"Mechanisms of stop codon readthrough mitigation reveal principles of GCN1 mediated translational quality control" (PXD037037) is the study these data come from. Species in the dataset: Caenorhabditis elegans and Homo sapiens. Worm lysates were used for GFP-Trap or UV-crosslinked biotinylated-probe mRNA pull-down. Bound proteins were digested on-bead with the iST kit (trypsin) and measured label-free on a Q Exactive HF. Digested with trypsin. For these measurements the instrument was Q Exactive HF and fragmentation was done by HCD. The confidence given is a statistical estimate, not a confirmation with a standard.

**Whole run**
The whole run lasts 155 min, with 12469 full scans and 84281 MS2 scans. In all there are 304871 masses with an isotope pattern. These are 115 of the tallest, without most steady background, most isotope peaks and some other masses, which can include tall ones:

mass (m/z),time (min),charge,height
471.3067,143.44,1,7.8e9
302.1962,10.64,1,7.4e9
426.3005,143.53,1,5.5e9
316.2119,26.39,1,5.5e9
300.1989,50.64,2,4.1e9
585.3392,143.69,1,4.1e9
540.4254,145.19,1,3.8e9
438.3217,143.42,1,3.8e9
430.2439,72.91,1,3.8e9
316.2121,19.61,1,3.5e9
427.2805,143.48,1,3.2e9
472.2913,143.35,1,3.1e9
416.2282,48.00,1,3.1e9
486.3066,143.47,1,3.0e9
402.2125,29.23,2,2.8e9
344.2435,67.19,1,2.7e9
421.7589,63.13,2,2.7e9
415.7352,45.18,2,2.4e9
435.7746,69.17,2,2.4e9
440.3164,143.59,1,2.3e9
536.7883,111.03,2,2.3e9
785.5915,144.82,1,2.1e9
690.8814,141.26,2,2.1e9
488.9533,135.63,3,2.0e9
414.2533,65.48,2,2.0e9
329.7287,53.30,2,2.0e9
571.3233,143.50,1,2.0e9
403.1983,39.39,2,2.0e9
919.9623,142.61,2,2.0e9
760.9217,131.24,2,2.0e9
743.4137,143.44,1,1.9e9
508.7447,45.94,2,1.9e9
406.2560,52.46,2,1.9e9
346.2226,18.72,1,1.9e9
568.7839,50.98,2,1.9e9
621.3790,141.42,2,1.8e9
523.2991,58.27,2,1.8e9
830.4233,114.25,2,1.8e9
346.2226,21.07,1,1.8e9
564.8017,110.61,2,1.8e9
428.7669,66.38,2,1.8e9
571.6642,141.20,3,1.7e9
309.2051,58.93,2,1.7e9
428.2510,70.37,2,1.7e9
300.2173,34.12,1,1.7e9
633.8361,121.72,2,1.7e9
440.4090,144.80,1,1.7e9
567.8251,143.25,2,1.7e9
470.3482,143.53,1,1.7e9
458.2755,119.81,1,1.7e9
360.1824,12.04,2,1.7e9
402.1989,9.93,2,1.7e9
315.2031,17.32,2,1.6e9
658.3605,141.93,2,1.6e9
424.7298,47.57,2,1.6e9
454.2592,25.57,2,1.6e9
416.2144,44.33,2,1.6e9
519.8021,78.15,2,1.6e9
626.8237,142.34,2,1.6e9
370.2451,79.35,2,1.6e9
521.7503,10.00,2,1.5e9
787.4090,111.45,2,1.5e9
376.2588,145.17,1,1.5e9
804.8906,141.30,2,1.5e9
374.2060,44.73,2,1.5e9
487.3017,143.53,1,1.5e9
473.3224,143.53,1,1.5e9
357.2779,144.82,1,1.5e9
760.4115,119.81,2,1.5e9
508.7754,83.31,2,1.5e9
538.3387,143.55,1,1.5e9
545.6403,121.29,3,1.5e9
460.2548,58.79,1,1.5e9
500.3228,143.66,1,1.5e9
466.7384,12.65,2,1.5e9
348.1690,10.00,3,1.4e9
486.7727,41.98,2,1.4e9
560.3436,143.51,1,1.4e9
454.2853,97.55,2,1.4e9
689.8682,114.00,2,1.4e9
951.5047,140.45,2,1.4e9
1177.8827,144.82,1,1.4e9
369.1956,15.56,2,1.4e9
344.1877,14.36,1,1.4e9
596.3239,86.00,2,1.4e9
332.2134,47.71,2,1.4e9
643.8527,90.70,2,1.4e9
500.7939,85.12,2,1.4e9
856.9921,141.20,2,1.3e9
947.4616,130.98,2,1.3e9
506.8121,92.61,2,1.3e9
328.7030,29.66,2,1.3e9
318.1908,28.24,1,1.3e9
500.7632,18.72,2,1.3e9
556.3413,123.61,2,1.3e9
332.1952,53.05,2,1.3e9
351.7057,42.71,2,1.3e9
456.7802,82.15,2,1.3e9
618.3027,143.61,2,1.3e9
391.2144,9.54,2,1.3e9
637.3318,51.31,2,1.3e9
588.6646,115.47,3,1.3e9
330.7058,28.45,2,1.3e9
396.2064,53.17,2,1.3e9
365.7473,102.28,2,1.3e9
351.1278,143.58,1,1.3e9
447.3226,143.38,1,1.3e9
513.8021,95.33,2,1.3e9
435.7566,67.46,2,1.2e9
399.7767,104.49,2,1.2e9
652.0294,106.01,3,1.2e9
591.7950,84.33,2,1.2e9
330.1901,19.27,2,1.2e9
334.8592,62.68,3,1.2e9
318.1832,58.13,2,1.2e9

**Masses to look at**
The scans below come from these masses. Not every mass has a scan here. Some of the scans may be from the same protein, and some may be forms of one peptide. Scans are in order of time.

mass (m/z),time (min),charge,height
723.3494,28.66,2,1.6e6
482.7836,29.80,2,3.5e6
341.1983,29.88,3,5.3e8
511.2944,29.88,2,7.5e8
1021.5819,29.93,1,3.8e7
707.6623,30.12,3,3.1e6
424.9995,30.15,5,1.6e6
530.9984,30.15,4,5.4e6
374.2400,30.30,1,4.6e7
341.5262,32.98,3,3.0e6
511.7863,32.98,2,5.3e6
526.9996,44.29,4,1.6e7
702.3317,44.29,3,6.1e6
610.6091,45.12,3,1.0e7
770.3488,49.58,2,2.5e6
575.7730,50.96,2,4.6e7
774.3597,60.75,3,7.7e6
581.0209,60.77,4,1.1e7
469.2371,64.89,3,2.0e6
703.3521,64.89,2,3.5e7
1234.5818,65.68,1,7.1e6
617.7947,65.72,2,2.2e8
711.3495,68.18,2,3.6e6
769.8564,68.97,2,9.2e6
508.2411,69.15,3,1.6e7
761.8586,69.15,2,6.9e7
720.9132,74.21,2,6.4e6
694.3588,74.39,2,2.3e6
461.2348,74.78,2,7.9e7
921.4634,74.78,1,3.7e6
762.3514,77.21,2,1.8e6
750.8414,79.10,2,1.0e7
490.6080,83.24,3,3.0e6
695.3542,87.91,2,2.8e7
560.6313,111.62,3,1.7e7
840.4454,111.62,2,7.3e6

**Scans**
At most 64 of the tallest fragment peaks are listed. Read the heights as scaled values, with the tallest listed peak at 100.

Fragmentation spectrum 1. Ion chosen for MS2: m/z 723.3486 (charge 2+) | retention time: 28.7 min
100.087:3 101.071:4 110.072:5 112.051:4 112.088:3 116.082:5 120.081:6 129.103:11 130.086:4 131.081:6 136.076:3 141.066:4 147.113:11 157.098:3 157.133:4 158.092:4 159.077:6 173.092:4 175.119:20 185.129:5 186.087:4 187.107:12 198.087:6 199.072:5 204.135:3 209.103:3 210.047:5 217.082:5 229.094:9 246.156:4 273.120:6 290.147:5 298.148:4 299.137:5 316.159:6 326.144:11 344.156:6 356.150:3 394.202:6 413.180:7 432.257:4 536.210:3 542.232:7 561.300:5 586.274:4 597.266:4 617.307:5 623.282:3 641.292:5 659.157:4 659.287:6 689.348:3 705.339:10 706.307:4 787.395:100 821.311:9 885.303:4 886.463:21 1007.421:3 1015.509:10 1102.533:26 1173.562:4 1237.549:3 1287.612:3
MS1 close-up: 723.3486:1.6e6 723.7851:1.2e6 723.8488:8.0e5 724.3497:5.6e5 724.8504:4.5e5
Peaks accounted for:
- 175.119: y1 +R
- 246.156: y2 +A
- 432.257: y3 +K(+58.01)
- 561.300: y4 +E
- 787.395: y6 +PE
- 886.463: y7 +V
- 1015.509: y8 +E
- 1102.533: y9 +S
- 1173.562: y10 +A
- 1287.612: y12 +GG
- 159.077: b2 +GT
- 273.120: b4 +GG
- 344.156: b5 +A
- 158.092: y1-NH3
- 141.066: b2-H2O
- 198.087: b3-H2O
- 326.144: b5-H2O
- 413.180: b6-H2O
- 641.292: b8-H2O
- 131.081: a2
- 316.159: a5
- 186.087: internal GGA
- 199.072: internal SE-H2O
- 217.082: internal SE
- 112.088: immonium R-NH3
Sequences that fit:
1. GTGGASEVPEEK(+58.01)AR (favoured)
Source protein: Calponin-like protein OV9M (clik-1, Q23050), if the peptide is right

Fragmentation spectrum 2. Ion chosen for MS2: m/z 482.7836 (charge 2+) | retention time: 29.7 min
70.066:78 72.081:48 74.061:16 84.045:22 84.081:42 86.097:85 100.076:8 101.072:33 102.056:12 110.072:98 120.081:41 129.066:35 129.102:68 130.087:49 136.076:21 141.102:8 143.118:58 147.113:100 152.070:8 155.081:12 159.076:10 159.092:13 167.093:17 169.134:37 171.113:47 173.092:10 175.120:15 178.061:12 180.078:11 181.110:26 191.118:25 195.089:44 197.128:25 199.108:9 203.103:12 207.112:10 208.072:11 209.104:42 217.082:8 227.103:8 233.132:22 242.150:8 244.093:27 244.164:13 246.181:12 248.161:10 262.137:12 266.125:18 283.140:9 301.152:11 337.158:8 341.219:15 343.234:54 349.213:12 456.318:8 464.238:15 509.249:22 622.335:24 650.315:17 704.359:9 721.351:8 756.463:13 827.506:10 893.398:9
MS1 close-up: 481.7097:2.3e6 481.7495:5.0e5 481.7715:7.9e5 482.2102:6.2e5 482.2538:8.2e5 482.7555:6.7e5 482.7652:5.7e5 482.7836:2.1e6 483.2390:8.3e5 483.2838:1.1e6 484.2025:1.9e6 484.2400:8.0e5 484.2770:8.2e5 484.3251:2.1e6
Peaks accounted for:
- 147.113: y1 +K
- 246.181: y2 +V
- 343.234: y3 +P
- 456.318: y4 +L
- 756.463: y7 +ATQ
- 827.506: y8 +A
- 209.104: b2 +HA
- 509.249: b5 +ATQ
- 622.335: b6 +L
- 129.102: y1-H2O
- 130.087: y1-NH3
- 181.110: a2
- 155.081: internal AT-H2O
- 169.134: internal PV-CO
- 173.092: internal AT
- 197.128: internal PV
- 242.150: internal QL
- 283.140: internal ATQ-H2O
- 301.152: internal ATQ
- 70.066: immonium P
- 72.081: immonium V
- 74.061: immonium T
- 84.045: immonium Q-NH3
- 84.081: immonium K-NH3
- 86.097: immonium L/I
- 101.072: immonium Q
- 110.072: immonium H
Sequences that fit:
1. HAATQLPVK (secure)
Source protein: Large ribosomal subunit protein eL36 (rpl-36, P49181)

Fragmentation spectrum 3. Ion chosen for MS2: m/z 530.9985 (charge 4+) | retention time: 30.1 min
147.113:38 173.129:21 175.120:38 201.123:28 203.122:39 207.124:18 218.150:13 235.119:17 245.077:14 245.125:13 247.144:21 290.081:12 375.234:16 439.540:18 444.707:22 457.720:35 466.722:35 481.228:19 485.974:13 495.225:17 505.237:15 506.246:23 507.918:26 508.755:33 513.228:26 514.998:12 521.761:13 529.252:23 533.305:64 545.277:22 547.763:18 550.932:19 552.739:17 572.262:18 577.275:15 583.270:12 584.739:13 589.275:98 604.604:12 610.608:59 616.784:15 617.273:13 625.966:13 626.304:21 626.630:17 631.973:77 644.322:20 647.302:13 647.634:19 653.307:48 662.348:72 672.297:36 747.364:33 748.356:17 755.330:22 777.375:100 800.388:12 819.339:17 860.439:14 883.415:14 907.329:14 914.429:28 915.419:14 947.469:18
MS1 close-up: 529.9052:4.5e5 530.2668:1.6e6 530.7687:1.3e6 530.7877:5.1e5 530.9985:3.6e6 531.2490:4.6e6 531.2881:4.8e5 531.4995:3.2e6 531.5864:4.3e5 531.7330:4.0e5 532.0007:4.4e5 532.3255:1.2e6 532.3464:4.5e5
Peaks accounted for:
- 175.120: y1 +R
- 375.234: y3 +LS
- 533.305: y5 +GT
- 662.348: y6 +E
- 777.375: y7 +D
- 914.429: y8 +H
- 457.720: y8++
- 506.246: y9++ +P
- 529.252: y14+++
- 572.262: y15+++ +E
- 915.419: y16++ +D
- 610.608: y16+++
- 653.307: y17+++ +K
- 245.125: y2-NH3
- 883.415: y16-CH4SO++
- 514.998: precursor-CH4SO++++
Sequences that fit:
1. YKDEVRGDM(+15.99)PHDEGTLSR (secure)
Source protein: Calponin-like protein OV9M (clik-1, Q23050)

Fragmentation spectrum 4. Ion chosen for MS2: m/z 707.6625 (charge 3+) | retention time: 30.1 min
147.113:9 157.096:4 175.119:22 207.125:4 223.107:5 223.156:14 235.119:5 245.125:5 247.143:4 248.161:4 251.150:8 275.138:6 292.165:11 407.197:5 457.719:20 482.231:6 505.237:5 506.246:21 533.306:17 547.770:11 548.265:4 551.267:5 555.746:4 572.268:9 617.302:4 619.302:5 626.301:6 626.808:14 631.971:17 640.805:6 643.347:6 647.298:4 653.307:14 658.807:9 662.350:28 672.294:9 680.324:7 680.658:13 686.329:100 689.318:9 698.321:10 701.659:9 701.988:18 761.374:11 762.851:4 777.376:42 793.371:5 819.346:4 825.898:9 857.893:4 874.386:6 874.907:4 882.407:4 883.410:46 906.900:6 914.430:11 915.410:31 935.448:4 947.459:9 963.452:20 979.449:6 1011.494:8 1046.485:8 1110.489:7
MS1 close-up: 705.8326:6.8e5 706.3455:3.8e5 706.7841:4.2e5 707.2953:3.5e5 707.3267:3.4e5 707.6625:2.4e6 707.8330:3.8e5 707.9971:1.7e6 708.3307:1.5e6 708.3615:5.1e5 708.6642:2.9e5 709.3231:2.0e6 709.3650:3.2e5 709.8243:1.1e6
The same neutral mass as scan 3, at another charge and at about the same time. Recurring here: that scan's y6, y7, y8, y8++, y9++, y15+++, y16++ and y17+++.
Peaks accounted for:
- 175.119: y1 +R
- 533.306: y5
- 662.350: y6 +E
- 777.376: y7 +D
- 914.430: y8 +H
- 457.719: y8++
- 1011.494: y9 +P
- 506.246: y9++
- 793.371: y14++
- 857.893: y15++ +E
- 572.268: y15+++
- 915.410: y16++ +D
- 979.449: y17++ +K
- 653.307: y17+++
- 292.165: b2 +YK
- 407.197: b3 +D
- 963.452: b8
- 482.231: b8++
- 1110.489: b9 +M(+15.99)
- 555.746: b9++
- 245.125: y2-NH3
- 761.374: y14-CH4SO++
- 825.898: y15-CH4SO++
- 883.410: y16-CH4SO++
- 906.900: y16-NH3++
- 947.459: y17-CH4SO++
- 275.138: b2-NH3
- 617.302: b5-H2O
- 1046.485: b9-CH4SO
- 686.329: precursor-CH4SO+++
- 701.659: precursor-H2O+++
- 701.988: precursor-NH3+++
- 207.125: internal PH-CO
- 235.119: internal PH
Sequences that fit:
1. YKDEVRGDM(+15.99)PHDEGTLSR (secure)
Source protein: Calponin-like protein OV9M (clik-1, Q23050)

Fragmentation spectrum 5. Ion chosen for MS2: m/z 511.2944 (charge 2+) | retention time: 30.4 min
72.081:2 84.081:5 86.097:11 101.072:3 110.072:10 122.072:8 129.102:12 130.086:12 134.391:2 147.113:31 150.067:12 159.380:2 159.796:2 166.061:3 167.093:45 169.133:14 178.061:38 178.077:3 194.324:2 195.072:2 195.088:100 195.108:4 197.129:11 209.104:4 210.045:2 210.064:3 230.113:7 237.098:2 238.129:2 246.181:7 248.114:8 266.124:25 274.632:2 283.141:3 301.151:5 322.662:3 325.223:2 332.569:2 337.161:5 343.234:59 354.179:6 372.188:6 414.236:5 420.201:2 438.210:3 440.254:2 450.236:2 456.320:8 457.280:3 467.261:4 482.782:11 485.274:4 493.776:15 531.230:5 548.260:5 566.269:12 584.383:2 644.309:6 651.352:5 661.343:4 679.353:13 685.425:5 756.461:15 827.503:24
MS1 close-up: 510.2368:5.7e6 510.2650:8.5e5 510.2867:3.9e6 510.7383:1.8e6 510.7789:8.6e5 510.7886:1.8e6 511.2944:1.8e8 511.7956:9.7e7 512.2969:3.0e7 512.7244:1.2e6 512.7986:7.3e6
Relative to scan 2, this peptide measures about 57.02 Da heavier. Shared peaks include scan 2's y1, y2, y3, y4, y7 and y8. Shifted by that mass: that scan's b2 to 266.124 (b3 here), b5 to 566.269 (b6 here), b6 to 679.353 (b7 here).
Peaks accounted for:
- 147.113: y1 +K
- 246.181: y2 +V
- 343.234: y3 +P
- 456.320: y4 +L
- 685.425: y6 +TQ
- 756.461: y7 +A
- 827.503: y8 +A
- 482.782: y9++ +H
- 195.088: b2 +GH
- 266.124: b3 +A
- 337.161: b4 +A
- 438.210: b5 +T
- 566.269: b6 +Q
- 679.353: b7 +L
- 129.102: y1-H2O
- 130.086: y1-NH3
- 325.223: y3-H2O
- 248.114: b3-H2O
- 420.201: b5-H2O
- 548.260: b6-H2O
- 274.632: b6-H2O++
- 661.343: b7-H2O
- 167.093: a2
- 238.129: a3
- 169.133: internal PV-CO
- 197.129: internal PV
- 209.104: internal HA
- 230.113: internal TQ
- 283.141: internal ATQ-H2O
- 301.151: internal ATQ
- 372.188: internal AATQ
- 414.236: internal ATQL
- 440.254: internal TQLP
- 72.081: immonium V
- 84.081: immonium K-NH3
- 86.097: immonium L/I
- 101.072: immonium Q
- 110.072: immonium H
Sequences that fit:
1. GHAATQLPVK (secure)
Source protein: Large ribosomal subunit protein eL36 (rpl-36, P49181)

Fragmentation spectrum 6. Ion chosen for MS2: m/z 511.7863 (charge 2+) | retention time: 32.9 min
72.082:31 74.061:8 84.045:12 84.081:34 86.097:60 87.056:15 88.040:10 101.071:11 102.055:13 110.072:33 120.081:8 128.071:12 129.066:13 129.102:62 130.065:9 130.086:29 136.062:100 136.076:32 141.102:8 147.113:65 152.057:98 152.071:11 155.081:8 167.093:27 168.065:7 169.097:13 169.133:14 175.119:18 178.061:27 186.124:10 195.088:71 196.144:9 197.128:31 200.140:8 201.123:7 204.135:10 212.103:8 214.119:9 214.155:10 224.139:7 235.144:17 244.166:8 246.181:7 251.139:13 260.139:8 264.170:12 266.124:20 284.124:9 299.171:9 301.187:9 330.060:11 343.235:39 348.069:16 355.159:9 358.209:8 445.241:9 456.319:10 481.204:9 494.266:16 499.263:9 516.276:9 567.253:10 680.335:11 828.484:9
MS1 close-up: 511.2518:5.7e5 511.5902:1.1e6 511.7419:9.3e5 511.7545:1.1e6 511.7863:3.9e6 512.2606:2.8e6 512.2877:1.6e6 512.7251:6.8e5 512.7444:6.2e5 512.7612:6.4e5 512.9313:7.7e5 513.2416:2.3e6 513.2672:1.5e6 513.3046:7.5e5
Relative to scan 5, this peptide measures about 0.98 Da heavier. Recurring here: scan 5's b2, b3, y1, y2, y3 and y4. Shifted by that mass: that scan's b6 to 567.253, b7 to 680.335, y8 to 828.484.
Peaks accounted for:
- 147.113: y1 +K
- 246.181: y2 +V
- 343.235: y3 +P
- 456.319: y4 +L
- 828.484: y8
- 195.088: b2 +GH
- 266.124: b3 +A
- 567.253: b6 +ATQ(+0.98)
- 680.335: b7 +L
- 129.102: y1-H2O
- 130.086: y1-NH3
- 167.093: a2
- 72.082: immonium V
- 74.061: immonium T
- 84.081: immonium K-NH3
- 86.097: immonium L/I
- 110.072: immonium H
Sequences that fit:
1. GHAATQ(+0.98)LPVK (probable)
Source protein: Large ribosomal subunit protein eL36 (rpl-36, P49181)

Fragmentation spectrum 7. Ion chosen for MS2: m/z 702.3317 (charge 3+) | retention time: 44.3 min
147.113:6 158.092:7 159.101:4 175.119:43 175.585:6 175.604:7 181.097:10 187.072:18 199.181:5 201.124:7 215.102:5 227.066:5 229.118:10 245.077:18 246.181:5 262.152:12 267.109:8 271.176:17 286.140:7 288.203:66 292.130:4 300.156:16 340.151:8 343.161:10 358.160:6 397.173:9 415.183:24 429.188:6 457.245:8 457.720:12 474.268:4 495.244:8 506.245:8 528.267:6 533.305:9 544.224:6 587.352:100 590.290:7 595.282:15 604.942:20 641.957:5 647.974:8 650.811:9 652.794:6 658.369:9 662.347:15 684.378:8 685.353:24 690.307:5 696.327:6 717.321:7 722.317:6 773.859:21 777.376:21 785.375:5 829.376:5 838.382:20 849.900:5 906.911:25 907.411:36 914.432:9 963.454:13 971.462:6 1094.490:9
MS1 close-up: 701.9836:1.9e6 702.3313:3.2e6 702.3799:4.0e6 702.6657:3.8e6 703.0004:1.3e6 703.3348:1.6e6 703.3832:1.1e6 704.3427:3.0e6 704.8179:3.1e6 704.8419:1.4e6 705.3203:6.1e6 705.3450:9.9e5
Relative to scan 3, this peptide measures about 15.99 Da lighter. Shared peaks include that scan's y1, y5, y6, y7, y8, y8++ and y9++. Moved by the same mass, divided by the ion's charge: scan 3's y16++ to 907.411, y17+++ to 647.974.
Peaks accounted for:
- 175.119: y1 +R
- 262.152: y2 +S
- 533.305: y5 +GTL
- 662.347: y6 +E
- 777.376: y7 +D
- 914.432: y8 +H
- 457.720: y8++
- 506.245: y9++ +P
- 785.375: y14++
- 849.900: y15++ +E
- 907.411: y16++ +D
- 971.462: y17++ +K
- 647.974: y17+++
- 963.454: b8
- 1094.490: b9 +M
- 722.317: b12++ +PHD
- 158.092: y1-NH3
- 696.327: precursor-H2O+++
Sequences that fit:
1. YKDEVRGDMPHDEGTLSR (secure)
Source protein: Calponin-like protein OV9M (clik-1, Q23050)

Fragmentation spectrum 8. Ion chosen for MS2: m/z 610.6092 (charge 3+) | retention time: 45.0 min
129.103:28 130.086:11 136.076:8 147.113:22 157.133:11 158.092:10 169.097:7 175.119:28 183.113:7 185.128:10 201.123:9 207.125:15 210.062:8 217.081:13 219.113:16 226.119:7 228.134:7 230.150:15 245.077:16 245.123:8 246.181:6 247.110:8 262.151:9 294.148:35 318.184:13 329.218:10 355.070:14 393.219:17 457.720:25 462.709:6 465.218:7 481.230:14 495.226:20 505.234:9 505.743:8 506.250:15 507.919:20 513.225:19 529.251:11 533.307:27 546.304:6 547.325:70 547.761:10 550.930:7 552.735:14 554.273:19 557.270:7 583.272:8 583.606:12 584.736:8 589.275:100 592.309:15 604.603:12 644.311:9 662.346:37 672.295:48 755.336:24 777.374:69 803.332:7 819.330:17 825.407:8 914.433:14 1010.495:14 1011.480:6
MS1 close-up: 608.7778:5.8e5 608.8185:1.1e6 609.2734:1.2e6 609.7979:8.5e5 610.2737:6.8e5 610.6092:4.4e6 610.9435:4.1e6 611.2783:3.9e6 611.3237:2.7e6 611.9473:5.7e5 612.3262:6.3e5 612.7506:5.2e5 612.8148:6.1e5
Against scan 3, this peptide measures about 291.16 Da lighter. Shared peaks include that scan's y1, y5, y6, y7, y8, y8++, y9++ and y14+++.
Peaks accounted for:
- 175.119: y1 +R
- 262.151: y2 +S
- 533.307: y5 +GTL
- 662.346: y6 +E
- 777.374: y7 +D
- 914.433: y8 +H
- 457.720: y8++
- 1011.480: y9 +P
- 506.250: y9++
- 529.251: y14+++
- 245.077: b2 +DE
- 557.270: b5 +VRG
- 672.295: b6 +D
- 819.330: b7 +M(+15.99)
- 584.736: b10++ +PHD
- 158.092: y1-NH3
- 245.123: y2-NH3
- 755.336: b7-CH4SO
- 217.081: a2
- 589.275: precursor-CH4SO+++
- 604.603: precursor-H2O+++
Sequences that fit:
1. DEVRGDM(+15.99)PHDEGTLSR (secure)
Source protein: Calponin-like protein OV9M (clik-1, Q23050)

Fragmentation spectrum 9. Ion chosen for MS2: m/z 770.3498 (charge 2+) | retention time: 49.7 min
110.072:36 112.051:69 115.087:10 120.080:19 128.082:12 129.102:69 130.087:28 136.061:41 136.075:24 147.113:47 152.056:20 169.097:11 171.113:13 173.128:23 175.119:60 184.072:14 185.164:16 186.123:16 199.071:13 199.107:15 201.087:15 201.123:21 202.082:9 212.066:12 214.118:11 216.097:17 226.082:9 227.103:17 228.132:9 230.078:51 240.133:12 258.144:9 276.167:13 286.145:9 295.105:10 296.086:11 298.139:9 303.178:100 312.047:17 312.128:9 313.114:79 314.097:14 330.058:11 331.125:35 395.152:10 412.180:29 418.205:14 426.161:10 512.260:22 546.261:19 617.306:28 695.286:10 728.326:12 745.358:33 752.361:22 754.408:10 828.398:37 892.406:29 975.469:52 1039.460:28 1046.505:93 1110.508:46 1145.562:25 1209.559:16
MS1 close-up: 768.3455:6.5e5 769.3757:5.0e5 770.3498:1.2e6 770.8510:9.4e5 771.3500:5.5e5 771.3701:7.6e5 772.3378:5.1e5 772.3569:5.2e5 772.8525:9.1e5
Peaks accounted for:
- 175.119: y1 +R
- 303.178: y2 +Q
- 418.205: y3 +D
- 546.261: y4 +Q
- 617.306: y5 +A
- 745.358: y6 +Q
- 892.406: y7 +M(+15.99)
- 1039.460: y8 +F
- 1110.508: y9 +A
- 1209.559: y10 +V
- 230.078: b2 +NN(+0.98)
- 331.125: b3 +T
- 728.326: y6-NH3
- 828.398: y7-CH4SO
- 975.469: y8-CH4SO
- 1046.505: y9-CH4SO
- 212.066: b2-H2O
- 313.114: b3-H2O
- 314.097: b3-NH3
- 412.180: b4-H2O
- 202.082: a2
- 120.080: immonium F
Sequences that fit:
1. NN(+0.98)TVAFM(+15.99)QAQDQR (uncertain)
2. N(+0.98)NTVAFM(+15.99)QAQDQR (uncertain)
Source protein: Calponin-like protein OV9M (clik-1, Q23050)

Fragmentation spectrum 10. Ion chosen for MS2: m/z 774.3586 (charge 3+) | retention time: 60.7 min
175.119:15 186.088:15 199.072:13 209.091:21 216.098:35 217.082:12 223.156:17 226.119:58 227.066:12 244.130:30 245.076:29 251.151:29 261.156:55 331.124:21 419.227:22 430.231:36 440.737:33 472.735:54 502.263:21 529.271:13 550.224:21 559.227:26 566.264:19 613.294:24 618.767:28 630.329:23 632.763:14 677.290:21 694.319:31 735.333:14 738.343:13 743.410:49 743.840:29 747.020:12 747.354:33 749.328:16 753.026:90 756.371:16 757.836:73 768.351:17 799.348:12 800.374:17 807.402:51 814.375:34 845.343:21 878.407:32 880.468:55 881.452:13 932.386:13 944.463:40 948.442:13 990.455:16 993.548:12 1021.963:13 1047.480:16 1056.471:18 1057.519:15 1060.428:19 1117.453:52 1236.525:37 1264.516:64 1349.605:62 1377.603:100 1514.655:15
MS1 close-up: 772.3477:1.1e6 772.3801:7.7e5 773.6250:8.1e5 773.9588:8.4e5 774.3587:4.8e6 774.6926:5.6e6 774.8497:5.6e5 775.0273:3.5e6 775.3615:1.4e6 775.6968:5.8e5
Peaks accounted for:
- 261.156: y2 +NK
- 419.227: y4 +GT
- 566.264: y5 +M(+15.99)
- 694.319: y6 +Q
- 807.402: y7 +L
- 944.463: y8 +H
- 472.735: y8++
- 529.271: y9++ +I
- 216.098: b2 +TN
- 331.124: b3 +D
- 845.343: b7
- 1060.428: b9 +SQ
- 1117.453: b10 +G
- 559.227: b10++
- 1264.516: b11 +F
- 632.763: b11++
- 1377.603: b12 +I
- 1514.655: b13 +H
- 757.836: b13++
- 814.375: b14++ +L
- 878.407: b15++ +Q
- 244.130: y2-NH3
- 502.263: y5-CH4SO
- 677.290: y6-NH3
- 743.410: y7-CH4SO
- 880.468: y8-CH4SO
- 440.737: y8-CH4SO++
- 993.548: y9-CH4SO
- 199.072: b2-NH3
- 550.224: b10-H2O++
- 749.328: b13-NH3++
- 1021.963: b18-H2O++
- 1236.525: a11
- 1349.605: a12
- 753.026: precursor-CH4SO+++
- 768.351: precursor-H2O+++
- 186.088: internal QG
- 223.156: internal IH-CO
- 251.151: internal IH
Sequences that fit:
1. TNDQDRDSQGFIHLQM(+15.99)GTNK (secure)
Source protein: Calponin-like protein OV9M (clik-1, Q23050)

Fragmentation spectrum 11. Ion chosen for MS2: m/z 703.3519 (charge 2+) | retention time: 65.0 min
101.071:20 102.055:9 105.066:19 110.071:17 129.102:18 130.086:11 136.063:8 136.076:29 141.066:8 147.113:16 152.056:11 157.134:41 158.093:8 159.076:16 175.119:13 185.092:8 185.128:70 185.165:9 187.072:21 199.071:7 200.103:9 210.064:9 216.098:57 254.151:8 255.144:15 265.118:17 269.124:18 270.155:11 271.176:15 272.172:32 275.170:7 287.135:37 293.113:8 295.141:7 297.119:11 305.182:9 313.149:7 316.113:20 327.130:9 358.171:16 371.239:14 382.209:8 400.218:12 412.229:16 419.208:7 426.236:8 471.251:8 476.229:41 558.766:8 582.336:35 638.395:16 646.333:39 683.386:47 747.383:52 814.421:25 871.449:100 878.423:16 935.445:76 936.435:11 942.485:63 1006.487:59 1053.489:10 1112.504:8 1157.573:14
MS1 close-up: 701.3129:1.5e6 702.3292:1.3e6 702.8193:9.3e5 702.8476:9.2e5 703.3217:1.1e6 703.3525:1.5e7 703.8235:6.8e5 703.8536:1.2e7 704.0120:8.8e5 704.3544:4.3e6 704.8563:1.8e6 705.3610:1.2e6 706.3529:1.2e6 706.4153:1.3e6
Peaks accounted for:
- 175.119: y1 +R
- 272.172: y2 +P
- 419.208: y3 +M(+15.99)
- 476.229: y4 +G
- 646.333: y6 +GI
- 747.383: y7 +T
- 878.423: y8 +M
- 935.445: y9 +G
- 1006.487: y10 +A
- 185.128: b2 +LA
- 400.218: b4 +SQ
- 471.251: b5 +A
- 158.093: y1-NH3
- 255.144: y2-NH3
- 412.229: y4-CH4SO
- 582.336: y6-CH4SO
- 683.386: y7-CH4SO
- 814.421: y8-CH4SO
- 871.449: y9-CH4SO
- 942.485: y10-CH4SO
- 558.766: y11-H2O++
- 1157.573: y12-CH4SO
- 254.151: b3-H2O
- 382.209: b4-H2O
- 157.134: a2
- 269.124: internal ASQ-H2O
- 287.135: internal ASQ
- 358.171: internal ASQA
- 101.071: immonium Q
Sequences that fit:
1. LASQAGMTGIGM(+15.99)PR (secure)
Source protein: Calponin-like protein OV9M (clik-1, Q23050)

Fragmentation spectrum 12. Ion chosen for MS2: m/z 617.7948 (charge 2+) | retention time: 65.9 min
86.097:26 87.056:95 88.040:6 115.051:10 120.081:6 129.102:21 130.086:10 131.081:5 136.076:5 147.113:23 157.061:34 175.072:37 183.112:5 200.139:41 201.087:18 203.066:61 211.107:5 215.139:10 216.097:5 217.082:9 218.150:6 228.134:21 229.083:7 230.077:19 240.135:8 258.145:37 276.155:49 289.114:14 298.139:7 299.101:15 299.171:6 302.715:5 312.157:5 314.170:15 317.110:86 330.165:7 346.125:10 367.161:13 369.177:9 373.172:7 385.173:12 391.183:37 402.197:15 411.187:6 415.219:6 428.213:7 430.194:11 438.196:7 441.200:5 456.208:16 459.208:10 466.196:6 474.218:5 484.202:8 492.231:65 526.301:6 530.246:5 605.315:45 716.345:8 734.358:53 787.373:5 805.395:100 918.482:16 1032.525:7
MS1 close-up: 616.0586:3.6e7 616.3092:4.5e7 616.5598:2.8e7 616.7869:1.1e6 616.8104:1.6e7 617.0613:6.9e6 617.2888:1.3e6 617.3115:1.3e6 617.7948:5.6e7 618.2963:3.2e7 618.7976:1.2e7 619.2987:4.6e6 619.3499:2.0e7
Peaks accounted for:
- 147.113: y1 +K
- 276.155: y2 +E
- 391.183: y3 +D
- 492.231: y4 +T
- 605.315: y5 +I
- 734.358: y6 +E
- 805.395: y7 +A
- 918.482: y8 +L
- 1032.525: y9 +N
- 203.066: b2 +SD
- 317.110: b3 +N
- 430.194: b4 +L
- 129.102: y1-H2O
- 130.086: y1-NH3
- 258.145: y2-H2O
- 373.172: y3-H2O
- 474.218: y4-H2O
- 716.345: y6-H2O
- 299.101: b3-H2O
- 484.202: b5-NH3
- 175.072: a2
- 289.114: a3
- 402.197: a4
- 200.139: internal NL-CO
- 201.087: internal AE
- 215.139: internal IT
- 217.082: internal TD
- 228.134: internal NL
- 230.077: internal DN
- 299.171: internal NLA
- 312.157: internal ITD-H2O
- 314.170: internal LAE
- 330.165: internal ITD
- 346.125: internal TDE
- 415.219: internal AEIT
- 428.213: internal NLAE
- 459.208: internal EITD
- 86.097: immonium L/I
- 87.056: immonium N
- 88.040: immonium D
Sequences that fit:
1. SDNLAEITDEK (secure)
Source protein: Calponin-like protein OV9M (clik-1, Q23050)

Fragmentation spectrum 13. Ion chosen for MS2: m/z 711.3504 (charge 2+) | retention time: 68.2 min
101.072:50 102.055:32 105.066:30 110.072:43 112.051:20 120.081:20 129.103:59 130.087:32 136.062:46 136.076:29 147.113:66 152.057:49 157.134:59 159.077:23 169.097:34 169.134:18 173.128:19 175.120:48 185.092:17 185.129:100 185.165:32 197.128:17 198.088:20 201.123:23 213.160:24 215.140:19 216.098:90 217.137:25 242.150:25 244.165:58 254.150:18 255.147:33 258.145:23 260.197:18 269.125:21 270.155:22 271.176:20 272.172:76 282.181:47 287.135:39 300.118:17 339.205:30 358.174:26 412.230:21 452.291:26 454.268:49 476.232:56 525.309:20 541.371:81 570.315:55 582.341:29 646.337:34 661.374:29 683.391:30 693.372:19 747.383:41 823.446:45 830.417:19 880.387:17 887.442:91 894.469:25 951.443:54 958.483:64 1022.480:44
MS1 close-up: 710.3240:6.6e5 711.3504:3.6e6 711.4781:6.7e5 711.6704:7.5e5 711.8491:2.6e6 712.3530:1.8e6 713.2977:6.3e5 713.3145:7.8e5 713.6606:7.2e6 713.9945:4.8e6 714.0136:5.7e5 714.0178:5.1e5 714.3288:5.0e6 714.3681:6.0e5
Relative to scan 11, the neutral mass is about 16.00 Da heavier. Recurring here: that scan's b2, y1, y2, y4, y6 and y7. Moved by the same mass: that scan's y9 to 951.443, y10 to 1022.480.
Peaks accounted for:
- 175.120: y1 +R
- 272.172: y2 +P
- 476.232: y4 +GM(+15.99)
- 646.337: y6 +GI
- 747.383: y7 +T
- 951.443: y9 +GM(+15.99)
- 1022.480: y10 +A
- 185.129: b2 +LA
- 255.147: y2-NH3
- 412.230: y4-CH4SO
- 582.341: y6-CH4SO
- 830.417: y8-CH4SO
- 887.442: y9-CH4SO
- 958.483: y10-CH4SO
- 254.150: b3-H2O
- 157.134: a2
- 244.165: a3
- 269.125: internal ASQ-H2O
- 287.135: internal ASQ
- 358.174: internal ASQA
- 101.072: immonium Q
Sequences that fit:
1. LASQAGM(+15.99)TGIGM(+15.99)PR (secure)
Source protein: Calponin-like protein OV9M (clik-1, Q23050)

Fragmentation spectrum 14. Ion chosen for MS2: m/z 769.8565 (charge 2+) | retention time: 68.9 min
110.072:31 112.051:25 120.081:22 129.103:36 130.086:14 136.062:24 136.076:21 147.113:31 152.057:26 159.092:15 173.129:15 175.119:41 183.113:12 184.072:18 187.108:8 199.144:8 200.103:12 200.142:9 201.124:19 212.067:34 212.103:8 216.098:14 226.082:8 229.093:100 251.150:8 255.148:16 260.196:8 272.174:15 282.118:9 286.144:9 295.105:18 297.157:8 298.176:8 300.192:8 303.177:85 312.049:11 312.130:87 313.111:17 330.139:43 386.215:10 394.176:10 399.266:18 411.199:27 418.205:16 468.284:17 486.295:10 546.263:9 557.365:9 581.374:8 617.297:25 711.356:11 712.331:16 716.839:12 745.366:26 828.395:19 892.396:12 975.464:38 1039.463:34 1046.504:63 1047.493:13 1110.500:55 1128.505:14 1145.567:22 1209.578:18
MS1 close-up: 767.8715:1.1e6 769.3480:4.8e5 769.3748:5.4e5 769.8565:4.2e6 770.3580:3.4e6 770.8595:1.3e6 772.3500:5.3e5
Peaks accounted for:
- 175.119: y1 +R
- 303.177: y2 +Q
- 418.205: y3 +D
- 546.263: y4 +Q
- 617.297: y5 +A
- 745.366: y6 +Q
- 892.396: y7 +M(+15.99)
- 1039.463: y8 +F
- 1110.500: y9 +A
- 1209.578: y10 +V
- 229.093: b2 +NN
- 330.139: b3 +T
- 828.395: y7-CH4SO
- 975.464: y8-CH4SO
- 1046.504: y9-CH4SO
- 1145.567: y10-CH4SO
- 212.067: b2-NH3
- 312.130: b3-H2O
- 313.111: b3-NH3
- 411.199: b4-H2O
- 173.129: internal TV-CO
- 183.113: internal TV-H2O
- 200.103: internal QA
- 201.124: internal TV
- 216.098: internal NT
- 120.081: immonium F
Sequences that fit:
1. NNTVAFM(+15.99)QAQDQR (secure)
Source protein: Calponin-like protein OV9M (clik-1, Q23050)

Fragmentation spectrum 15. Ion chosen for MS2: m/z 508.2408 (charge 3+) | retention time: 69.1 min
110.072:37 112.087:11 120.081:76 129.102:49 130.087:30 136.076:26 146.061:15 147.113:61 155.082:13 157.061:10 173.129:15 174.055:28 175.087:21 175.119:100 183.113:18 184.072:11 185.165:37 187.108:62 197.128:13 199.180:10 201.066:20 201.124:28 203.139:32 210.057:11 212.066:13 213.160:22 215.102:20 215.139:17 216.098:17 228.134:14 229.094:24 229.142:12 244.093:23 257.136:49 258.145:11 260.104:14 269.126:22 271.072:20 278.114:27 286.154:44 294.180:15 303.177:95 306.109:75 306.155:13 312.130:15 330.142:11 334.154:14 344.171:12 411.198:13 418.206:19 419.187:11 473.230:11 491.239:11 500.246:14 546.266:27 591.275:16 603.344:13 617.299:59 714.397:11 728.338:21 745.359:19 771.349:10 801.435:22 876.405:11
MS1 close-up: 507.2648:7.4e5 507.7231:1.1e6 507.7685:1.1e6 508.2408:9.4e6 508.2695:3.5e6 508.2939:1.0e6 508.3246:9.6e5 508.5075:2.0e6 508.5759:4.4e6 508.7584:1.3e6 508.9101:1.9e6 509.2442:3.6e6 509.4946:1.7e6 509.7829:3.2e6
Compared with scan 14, the neutral mass is about 16.00 Da lighter. Shared peaks include that scan's b2, b3, y1, y2, y3, y4, y5 and y6. Shifted by that mass: scan 14's y7 to 876.405.
Peaks accounted for:
- 175.119: y1 +R
- 303.177: y2 +Q
- 418.206: y3 +D
- 546.266: y4 +Q
- 617.299: y5 +A
- 745.359: y6 +Q
- 876.405: y7 +M
- 229.094: b2 +NN
- 330.142: b3 +T
- 500.246: b5 +VA
- 286.154: y2-NH3
- 728.338: y6-NH3
- 212.066: b2-NH3
- 312.130: b3-H2O
- 411.198: b4-H2O
- 112.087: immonium R-NH3
- 120.081: immonium F
Sequences that fit:
1. NNTVAFMQAQDQR (secure)
Source protein: Calponin-like protein OV9M (clik-1, Q23050)

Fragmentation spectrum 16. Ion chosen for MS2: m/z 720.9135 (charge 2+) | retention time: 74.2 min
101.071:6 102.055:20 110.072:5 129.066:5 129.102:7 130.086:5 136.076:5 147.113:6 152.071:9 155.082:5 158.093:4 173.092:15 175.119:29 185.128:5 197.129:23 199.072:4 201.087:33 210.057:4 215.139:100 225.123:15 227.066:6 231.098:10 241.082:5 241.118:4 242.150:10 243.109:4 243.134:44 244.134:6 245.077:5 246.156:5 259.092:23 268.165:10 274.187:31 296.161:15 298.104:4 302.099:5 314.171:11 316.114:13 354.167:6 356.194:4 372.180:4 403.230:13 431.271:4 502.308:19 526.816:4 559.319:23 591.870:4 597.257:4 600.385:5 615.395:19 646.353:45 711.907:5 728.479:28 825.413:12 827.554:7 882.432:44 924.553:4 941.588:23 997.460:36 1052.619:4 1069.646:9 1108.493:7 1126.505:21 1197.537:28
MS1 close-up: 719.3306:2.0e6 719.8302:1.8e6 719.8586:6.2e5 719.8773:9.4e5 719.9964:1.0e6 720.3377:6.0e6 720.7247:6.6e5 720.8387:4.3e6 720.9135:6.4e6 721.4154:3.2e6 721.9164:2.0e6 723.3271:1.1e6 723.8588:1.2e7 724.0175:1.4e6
Peaks accounted for:
- 147.113: y1 +K
- 431.271: y3 +QR
- 502.308: y4 +A
- 615.395: y5 +I
- 728.479: y6 +I
- 827.554: y7 +V
- 941.588: y8 +N
- 1069.646: y9 +Q
- 591.870: y10++ +L
- 259.092: b2 +EE
- 372.180: b3 +L
- 129.102: y1-H2O
- 130.086: y1-NH3
- 1052.619: y9-NH3
- 526.816: y9-NH3++
- 241.082: b2-H2O
- 354.167: b3-H2O
- 597.257: b5-NH3
- 102.055: a1
- 231.098: a2
- 711.907: precursor-H2O++
- 356.194: internal LQN
- 101.071: immonium Q
Sequences that fit:
1. EELQNVIIAQRK (secure)
Source protein: Large ribosomal subunit protein eL36 (rpl-36, P49181)

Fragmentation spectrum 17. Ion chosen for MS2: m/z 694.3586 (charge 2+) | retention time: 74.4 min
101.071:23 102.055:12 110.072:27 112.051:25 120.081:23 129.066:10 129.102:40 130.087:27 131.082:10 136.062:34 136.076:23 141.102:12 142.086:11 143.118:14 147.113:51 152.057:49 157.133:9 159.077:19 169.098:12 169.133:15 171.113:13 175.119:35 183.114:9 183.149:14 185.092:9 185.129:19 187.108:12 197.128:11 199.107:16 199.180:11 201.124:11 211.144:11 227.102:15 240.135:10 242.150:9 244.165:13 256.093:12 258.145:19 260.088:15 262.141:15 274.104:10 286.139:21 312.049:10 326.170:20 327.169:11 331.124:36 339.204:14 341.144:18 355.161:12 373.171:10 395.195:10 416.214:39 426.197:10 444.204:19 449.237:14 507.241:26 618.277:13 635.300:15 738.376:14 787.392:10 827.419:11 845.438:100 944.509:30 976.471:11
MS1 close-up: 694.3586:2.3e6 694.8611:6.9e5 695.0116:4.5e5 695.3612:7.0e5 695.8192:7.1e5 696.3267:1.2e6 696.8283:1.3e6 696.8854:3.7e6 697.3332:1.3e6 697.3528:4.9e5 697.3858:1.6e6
Peaks accounted for:
- 147.113: y1 +K
- 262.141: y2 +N(+0.98)
- 507.241: y5 +SGT
- 635.300: y6 +Q
- 845.438: y8 +PL
- 944.509: y9 +V
- 159.077: b2 +AS
- 274.104: b3 +D
- 331.124: b4 +G
- 444.204: b5 +I
- 129.102: y1-H2O
- 130.087: y1-NH3
- 618.277: y6-NH3
- 827.419: y8-H2O
- 256.093: b3-H2O
- 426.197: b5-H2O
- 131.082: a2
- 416.214: a5
- 260.088: internal SDG
- 286.139: internal DGI
- 339.204: internal PLQ
- 373.171: internal SDGI
- 101.071: immonium Q
Sequences that fit:
1. ASDGIVPLQSGTN(+0.98)K (secure)
Source protein: Calponin-like protein OV9M (clik-1, Q23050)

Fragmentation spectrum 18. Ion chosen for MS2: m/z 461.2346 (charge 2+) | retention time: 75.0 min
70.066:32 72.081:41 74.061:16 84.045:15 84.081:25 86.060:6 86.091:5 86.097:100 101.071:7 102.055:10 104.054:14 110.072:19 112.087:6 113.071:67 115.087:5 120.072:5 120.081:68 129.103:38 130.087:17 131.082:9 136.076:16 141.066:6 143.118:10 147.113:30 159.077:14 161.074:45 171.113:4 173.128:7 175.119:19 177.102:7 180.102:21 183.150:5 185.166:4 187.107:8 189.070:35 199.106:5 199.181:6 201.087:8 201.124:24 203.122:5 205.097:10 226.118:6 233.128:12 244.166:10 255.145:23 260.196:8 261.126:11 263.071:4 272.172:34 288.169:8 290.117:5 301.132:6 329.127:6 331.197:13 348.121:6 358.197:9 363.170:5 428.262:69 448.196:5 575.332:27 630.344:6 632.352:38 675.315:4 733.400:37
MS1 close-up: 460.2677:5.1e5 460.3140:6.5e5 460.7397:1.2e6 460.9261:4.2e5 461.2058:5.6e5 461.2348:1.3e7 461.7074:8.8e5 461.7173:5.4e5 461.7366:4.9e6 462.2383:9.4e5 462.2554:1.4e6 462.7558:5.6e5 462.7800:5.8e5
Peaks accounted for:
- 175.119: y1 +R
- 272.172: y2 +P
- 428.262: y4 +GV
- 575.332: y5 +F
- 288.169: y5++
- 632.352: y6 +G
- 733.400: y7 +T
- 189.070: b2 +GM
- 290.117: b3 +T
- 255.145: y2-NH3
- 358.197: y7-H2O++
- 329.127: b4-H2O
- 161.074: a2
- 131.082: internal TG-CO
- 141.066: internal TG-H2O
- 159.077: internal TG
- 177.102: internal GF-CO
- 205.097: internal GF
- 363.170: internal TGFG
- 70.066: immonium P
- 72.081: immonium V
- 74.061: immonium T
- 104.054: immonium M
- 112.087: immonium R-NH3
- 120.081: immonium F
Sequences that fit:
1. GMTGFGVPR (secure)
Source protein: Calponin-like protein OV9M (clik-1, Q23050)

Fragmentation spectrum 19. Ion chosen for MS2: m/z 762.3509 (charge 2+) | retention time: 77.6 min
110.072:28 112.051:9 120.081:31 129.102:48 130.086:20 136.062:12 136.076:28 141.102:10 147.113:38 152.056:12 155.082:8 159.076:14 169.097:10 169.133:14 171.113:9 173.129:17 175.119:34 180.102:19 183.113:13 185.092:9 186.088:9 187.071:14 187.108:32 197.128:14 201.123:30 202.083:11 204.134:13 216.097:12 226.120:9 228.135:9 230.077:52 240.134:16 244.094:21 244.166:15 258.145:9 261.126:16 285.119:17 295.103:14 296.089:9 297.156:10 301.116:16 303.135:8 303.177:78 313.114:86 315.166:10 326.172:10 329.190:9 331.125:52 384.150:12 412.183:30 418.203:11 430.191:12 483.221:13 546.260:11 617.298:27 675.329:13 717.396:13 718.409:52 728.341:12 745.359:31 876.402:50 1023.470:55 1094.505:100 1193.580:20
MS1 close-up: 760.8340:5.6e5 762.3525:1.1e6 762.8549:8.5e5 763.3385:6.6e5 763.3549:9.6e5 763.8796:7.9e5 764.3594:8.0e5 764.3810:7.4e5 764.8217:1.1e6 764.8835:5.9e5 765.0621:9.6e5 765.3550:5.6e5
Against scan 15, this peptide measures about 0.99 Da heavier. The peaks in common include scan 15's y1, y2, y3, y4, y5, y6 and y7. Moved by the same mass: scan 15's b2 to 230.077, b3 to 331.125.
Peaks accounted for:
- 175.119: y1 +R
- 303.177: y2 +Q
- 418.203: y3 +D
- 546.260: y4 +Q
- 617.298: y5 +A
- 745.359: y6 +Q
- 876.402: y7 +M
- 1023.470: y8 +F
- 1094.505: y9 +A
- 1193.580: y10 +V
- 230.077: b2 +N(+0.98)N
- 331.125: b3 +T
- 430.191: b4 +V
- 728.341: y6-NH3
- 313.114: b3-H2O
- 412.183: b4-H2O
- 483.221: b5-H2O
- 202.083: a2
- 303.135: a3
- 171.113: internal VA
- 173.129: internal TV-CO
- 183.113: internal TV-H2O
- 201.123: internal TV
- 216.097: internal NT
- 244.094: internal QD
- 297.156: internal NTV-H2O
- 315.166: internal NTV
- 120.081: immonium F
Sequences that fit:
1. N(+0.98)NTVAFMQAQDQR (uncertain)
2. NN(+0.98)TVAFMQAQDQR (outside chance)
Source protein: Calponin-like protein OV9M (clik-1, Q23050)

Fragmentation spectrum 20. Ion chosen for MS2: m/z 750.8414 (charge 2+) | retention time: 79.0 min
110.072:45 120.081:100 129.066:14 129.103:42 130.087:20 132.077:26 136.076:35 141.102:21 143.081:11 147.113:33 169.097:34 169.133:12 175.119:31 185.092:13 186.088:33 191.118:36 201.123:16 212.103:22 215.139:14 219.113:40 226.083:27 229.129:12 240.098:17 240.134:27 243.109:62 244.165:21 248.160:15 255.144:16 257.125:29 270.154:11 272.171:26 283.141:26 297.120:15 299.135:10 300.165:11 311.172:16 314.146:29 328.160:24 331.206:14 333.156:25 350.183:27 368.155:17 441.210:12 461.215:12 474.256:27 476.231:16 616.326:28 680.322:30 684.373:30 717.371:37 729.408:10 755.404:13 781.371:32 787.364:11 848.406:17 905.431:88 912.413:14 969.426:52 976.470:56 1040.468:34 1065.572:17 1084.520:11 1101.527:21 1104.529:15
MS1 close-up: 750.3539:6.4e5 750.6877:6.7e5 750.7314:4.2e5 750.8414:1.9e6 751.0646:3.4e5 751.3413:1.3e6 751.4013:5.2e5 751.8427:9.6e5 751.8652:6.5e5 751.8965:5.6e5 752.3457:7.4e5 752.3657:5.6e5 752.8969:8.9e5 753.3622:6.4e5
Peaks accounted for:
- 175.119: y1 +R
- 272.171: y2 +P
- 476.231: y4 +GM(+15.99)
- 680.322: y6 +GF
- 781.371: y7 +T
- 912.413: y8 +M
- 969.426: y9 +G
- 1040.468: y10 +A
- 219.113: b2 +FA
- 333.156: b3 +N
- 461.215: b4 +Q
- 255.144: y2-NH3
- 616.326: y6-CH4SO
- 717.371: y7-CH4SO
- 848.406: y8-CH4SO
- 905.431: y9-CH4SO
- 976.470: y10-CH4SO
- 1104.529: y11-CH4SO
- 191.118: a2
- 257.125: internal QAG
- 314.146: internal ANQ
- 120.081: immonium F
Sequences that fit:
1. FANQAGMTGFGM(+15.99)PR (secure)
Source protein: Calponin-like protein OV9M (clik-1, Q23050)

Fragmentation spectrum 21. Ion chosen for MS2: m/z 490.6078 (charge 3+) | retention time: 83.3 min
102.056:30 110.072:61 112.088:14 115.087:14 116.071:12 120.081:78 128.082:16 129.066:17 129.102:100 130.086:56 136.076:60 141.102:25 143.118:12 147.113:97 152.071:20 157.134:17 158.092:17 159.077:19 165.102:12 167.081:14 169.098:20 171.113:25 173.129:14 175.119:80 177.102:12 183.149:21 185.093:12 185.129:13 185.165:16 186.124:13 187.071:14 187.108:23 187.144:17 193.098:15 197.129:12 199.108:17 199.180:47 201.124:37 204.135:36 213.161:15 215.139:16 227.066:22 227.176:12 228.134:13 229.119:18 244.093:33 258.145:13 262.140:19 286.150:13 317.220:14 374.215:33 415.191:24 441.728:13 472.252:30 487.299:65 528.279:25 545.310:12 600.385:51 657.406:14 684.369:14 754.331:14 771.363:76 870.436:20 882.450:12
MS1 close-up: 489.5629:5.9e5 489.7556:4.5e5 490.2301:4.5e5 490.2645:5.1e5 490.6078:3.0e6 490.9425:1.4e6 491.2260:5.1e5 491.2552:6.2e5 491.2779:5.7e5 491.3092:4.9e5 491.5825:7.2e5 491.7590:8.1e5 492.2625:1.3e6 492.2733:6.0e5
Peaks accounted for:
- 175.119: y1 +R
- 374.215: y3 +AQ
- 487.299: y4 +I
- 600.385: y5 +I
- 286.150: b2 +RE
- 415.191: b3 +E
- 528.279: b4 +L
- 771.363: b6 +QN(+0.98)
- 870.436: b7 +V
- 158.092: y1-NH3
- 754.331: b6-NH3
- 102.056: immonium E
- 112.088: immonium R-NH3
Sequences that fit:
1. REELQN(+0.98)VIIAQR (favoured)
2. REELQ(+0.98)NVIIAQR (outside chance)
Source protein: Large ribosomal subunit protein eL36 (rpl-36, P49181)

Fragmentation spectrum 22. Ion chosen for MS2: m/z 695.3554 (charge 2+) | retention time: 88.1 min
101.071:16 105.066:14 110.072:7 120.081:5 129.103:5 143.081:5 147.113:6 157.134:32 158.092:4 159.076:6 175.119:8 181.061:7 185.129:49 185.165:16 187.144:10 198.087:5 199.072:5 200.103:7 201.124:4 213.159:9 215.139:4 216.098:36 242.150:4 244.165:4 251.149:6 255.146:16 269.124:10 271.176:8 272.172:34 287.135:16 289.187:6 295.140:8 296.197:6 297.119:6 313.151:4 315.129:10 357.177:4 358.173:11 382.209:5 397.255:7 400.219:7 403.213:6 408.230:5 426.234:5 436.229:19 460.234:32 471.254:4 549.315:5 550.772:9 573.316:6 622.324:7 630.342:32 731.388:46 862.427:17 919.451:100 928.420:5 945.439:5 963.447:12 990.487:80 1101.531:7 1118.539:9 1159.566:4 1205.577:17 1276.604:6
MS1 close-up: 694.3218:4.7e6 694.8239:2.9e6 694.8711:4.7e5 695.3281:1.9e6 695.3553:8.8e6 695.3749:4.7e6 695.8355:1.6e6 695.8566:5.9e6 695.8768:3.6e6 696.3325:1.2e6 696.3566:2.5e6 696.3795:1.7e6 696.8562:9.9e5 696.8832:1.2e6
Relative to scan 11, this peptide measures about 15.99 Da lighter. Shared peaks include scan 11's b2, b4, b5, y1 and y2. Moved by the same mass: that scan's y3 to 403.213, y4 to 460.234, y6 to 630.342, y7 to 731.388, y8 to 862.427.
Peaks accounted for:
- 175.119: y1 +R
- 272.172: y2 +P
- 403.213: y3 +M
- 460.234: y4 +G
- 573.316: y5 +I
- 630.342: y6 +G
- 731.388: y7 +T
- 862.427: y8 +M
- 919.451: y9 +G
- 990.487: y10 +A
- 1205.577: y12 +SQ
- 1276.604: y13 +A
- 185.129: b2 +LA
- 400.219: b4 +SQ
- 471.254: b5 +A
- 1118.539: b12
- 158.092: y1-NH3
- 255.146: y2-NH3
- 550.772: y11-H2O++
- 382.209: b4-H2O
- 157.134: a2
- 244.165: a3
- 159.076: internal AS
- 198.087: internal SQ-H2O
- 200.103: internal QA
- 216.098: internal SQ
- 269.124: internal ASQ-H2O
- 287.135: internal ASQ
- 358.173: internal ASQA
- 101.071: immonium Q
Sequences that fit:
1. LASQAGMTGIGMPR (secure)
Source protein: Calponin-like protein OV9M (clik-1, Q23050)

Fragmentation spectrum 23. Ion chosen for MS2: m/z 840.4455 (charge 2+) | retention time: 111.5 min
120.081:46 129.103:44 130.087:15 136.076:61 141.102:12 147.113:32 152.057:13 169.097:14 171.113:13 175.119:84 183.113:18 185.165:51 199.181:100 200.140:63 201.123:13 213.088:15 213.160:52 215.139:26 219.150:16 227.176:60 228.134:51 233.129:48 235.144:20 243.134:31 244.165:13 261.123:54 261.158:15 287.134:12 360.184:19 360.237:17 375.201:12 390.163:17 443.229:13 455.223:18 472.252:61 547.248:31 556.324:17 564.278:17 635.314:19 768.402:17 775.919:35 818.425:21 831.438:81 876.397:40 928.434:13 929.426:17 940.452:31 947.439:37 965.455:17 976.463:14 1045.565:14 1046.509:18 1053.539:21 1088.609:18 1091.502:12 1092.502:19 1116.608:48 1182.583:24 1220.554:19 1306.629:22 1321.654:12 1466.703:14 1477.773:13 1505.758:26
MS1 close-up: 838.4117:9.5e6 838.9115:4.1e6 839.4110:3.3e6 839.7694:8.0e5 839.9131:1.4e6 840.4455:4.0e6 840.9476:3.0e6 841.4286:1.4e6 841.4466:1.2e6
Peaks accounted for:
- 175.119: y1 +R
- 564.278: y4 +PYE
- 635.314: y5 +A
- 940.452: y8 +TGF
- 1053.539: y9 +I
- 1182.583: y10 +E
- 775.919: y13++ +LVR
- 243.134: b2 +EL
- 1045.565: b9
- 1116.608: b10 +A
- 1505.758: b13 +PYE
- 287.134: y2-NH3
- 547.248: y4-NH3
- 1321.654: y11-NH3
- 215.139: a2
- 1088.609: a10
- 1477.773: a13
- 831.438: precursor-H2O++
- 390.163: internal PYE
- 120.081: immonium F
- 136.076: immonium Y
Sequences that fit:
1. ELVREITGFAPYER (secure)
Source protein: Large ribosomal subunit protein eL36 (rpl-36, P49181)

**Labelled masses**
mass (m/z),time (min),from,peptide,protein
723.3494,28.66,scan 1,GTGGASEVPEEK(+58.01)AR (uncertain),"clik-1, if the peptide is right"
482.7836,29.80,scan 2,HAATQLPVK,rpl-36
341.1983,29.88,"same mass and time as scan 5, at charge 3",GHAATQLPVK,rpl-36
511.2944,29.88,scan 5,GHAATQLPVK,rpl-36
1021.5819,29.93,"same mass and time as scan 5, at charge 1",GHAATQLPVK,rpl-36
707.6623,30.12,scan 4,YKDEVRGDM(+15.99)PHDEGTLSR,clik-1
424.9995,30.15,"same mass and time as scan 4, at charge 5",YKDEVRGDM(+15.99)PHDEGTLSR,clik-1
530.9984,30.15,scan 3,YKDEVRGDM(+15.99)PHDEGTLSR,clik-1
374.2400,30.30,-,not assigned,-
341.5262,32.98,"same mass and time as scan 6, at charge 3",GHAATQ(+0.98)LPVK,rpl-36
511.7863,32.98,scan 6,GHAATQ(+0.98)LPVK,rpl-36
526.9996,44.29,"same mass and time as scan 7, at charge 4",YKDEVRGDMPHDEGTLSR,clik-1
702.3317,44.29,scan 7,YKDEVRGDMPHDEGTLSR,clik-1
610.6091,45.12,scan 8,DEVRGDM(+15.99)PHDEGTLSR,clik-1
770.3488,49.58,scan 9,NN(+0.98)TVAFM(+15.99)QAQDQR (site uncertain),clik-1
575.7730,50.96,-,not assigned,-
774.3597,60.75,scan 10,TNDQDRDSQGFIHLQM(+15.99)GTNK,clik-1
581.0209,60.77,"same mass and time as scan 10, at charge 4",TNDQDRDSQGFIHLQM(+15.99)GTNK,clik-1
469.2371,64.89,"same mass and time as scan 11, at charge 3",LASQAGMTGIGM(+15.99)PR,clik-1
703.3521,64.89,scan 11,LASQAGMTGIGM(+15.99)PR,clik-1
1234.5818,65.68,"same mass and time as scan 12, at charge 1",SDNLAEITDEK,clik-1
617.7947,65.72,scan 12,SDNLAEITDEK,clik-1
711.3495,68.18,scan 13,LASQAGM(+15.99)TGIGM(+15.99)PR,clik-1
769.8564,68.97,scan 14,NNTVAFM(+15.99)QAQDQR,clik-1
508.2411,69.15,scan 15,NNTVAFMQAQDQR,clik-1
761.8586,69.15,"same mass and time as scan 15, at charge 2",NNTVAFMQAQDQR,clik-1
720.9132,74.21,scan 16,EELQNVIIAQRK,rpl-36
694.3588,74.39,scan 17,ASDGIVPLQSGTN(+0.98)K,clik-1
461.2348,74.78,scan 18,GMTGFGVPR,clik-1
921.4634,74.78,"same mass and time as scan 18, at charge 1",GMTGFGVPR,clik-1
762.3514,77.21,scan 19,N(+0.98)NTVAFMQAQDQR (site uncertain),clik-1
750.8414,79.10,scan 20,FANQAGMTGFGM(+15.99)PR,clik-1
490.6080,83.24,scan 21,REELQN(+0.98)VIIAQR (site uncertain),rpl-36
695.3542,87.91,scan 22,LASQAGMTGIGMPR,clik-1
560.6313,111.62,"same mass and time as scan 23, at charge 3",ELVREITGFAPYER,rpl-36
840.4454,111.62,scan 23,ELVREITGFAPYER,rpl-36

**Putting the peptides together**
- Scans 2, 5, 6, 16, 21 and 23: 5 peptides of Large ribosomal subunit protein eL36 (rpl-36, P49181). These scans cover residues 16-25, 44-57 and 89-101 of its 104 residues.
- Scans 3, 4, 7, 8, 9, 10, 11, 12, 13, 14, 15, 17, 18, 19, 20 and 22: 9 peptides of Calponin-like protein OV9M (clik-1, Q23050). These scans cover residues 117-125, 133-143, 196-223, 230-263, 269-286 and 308-320 of its 406 residues. Scan 1 may belong here too.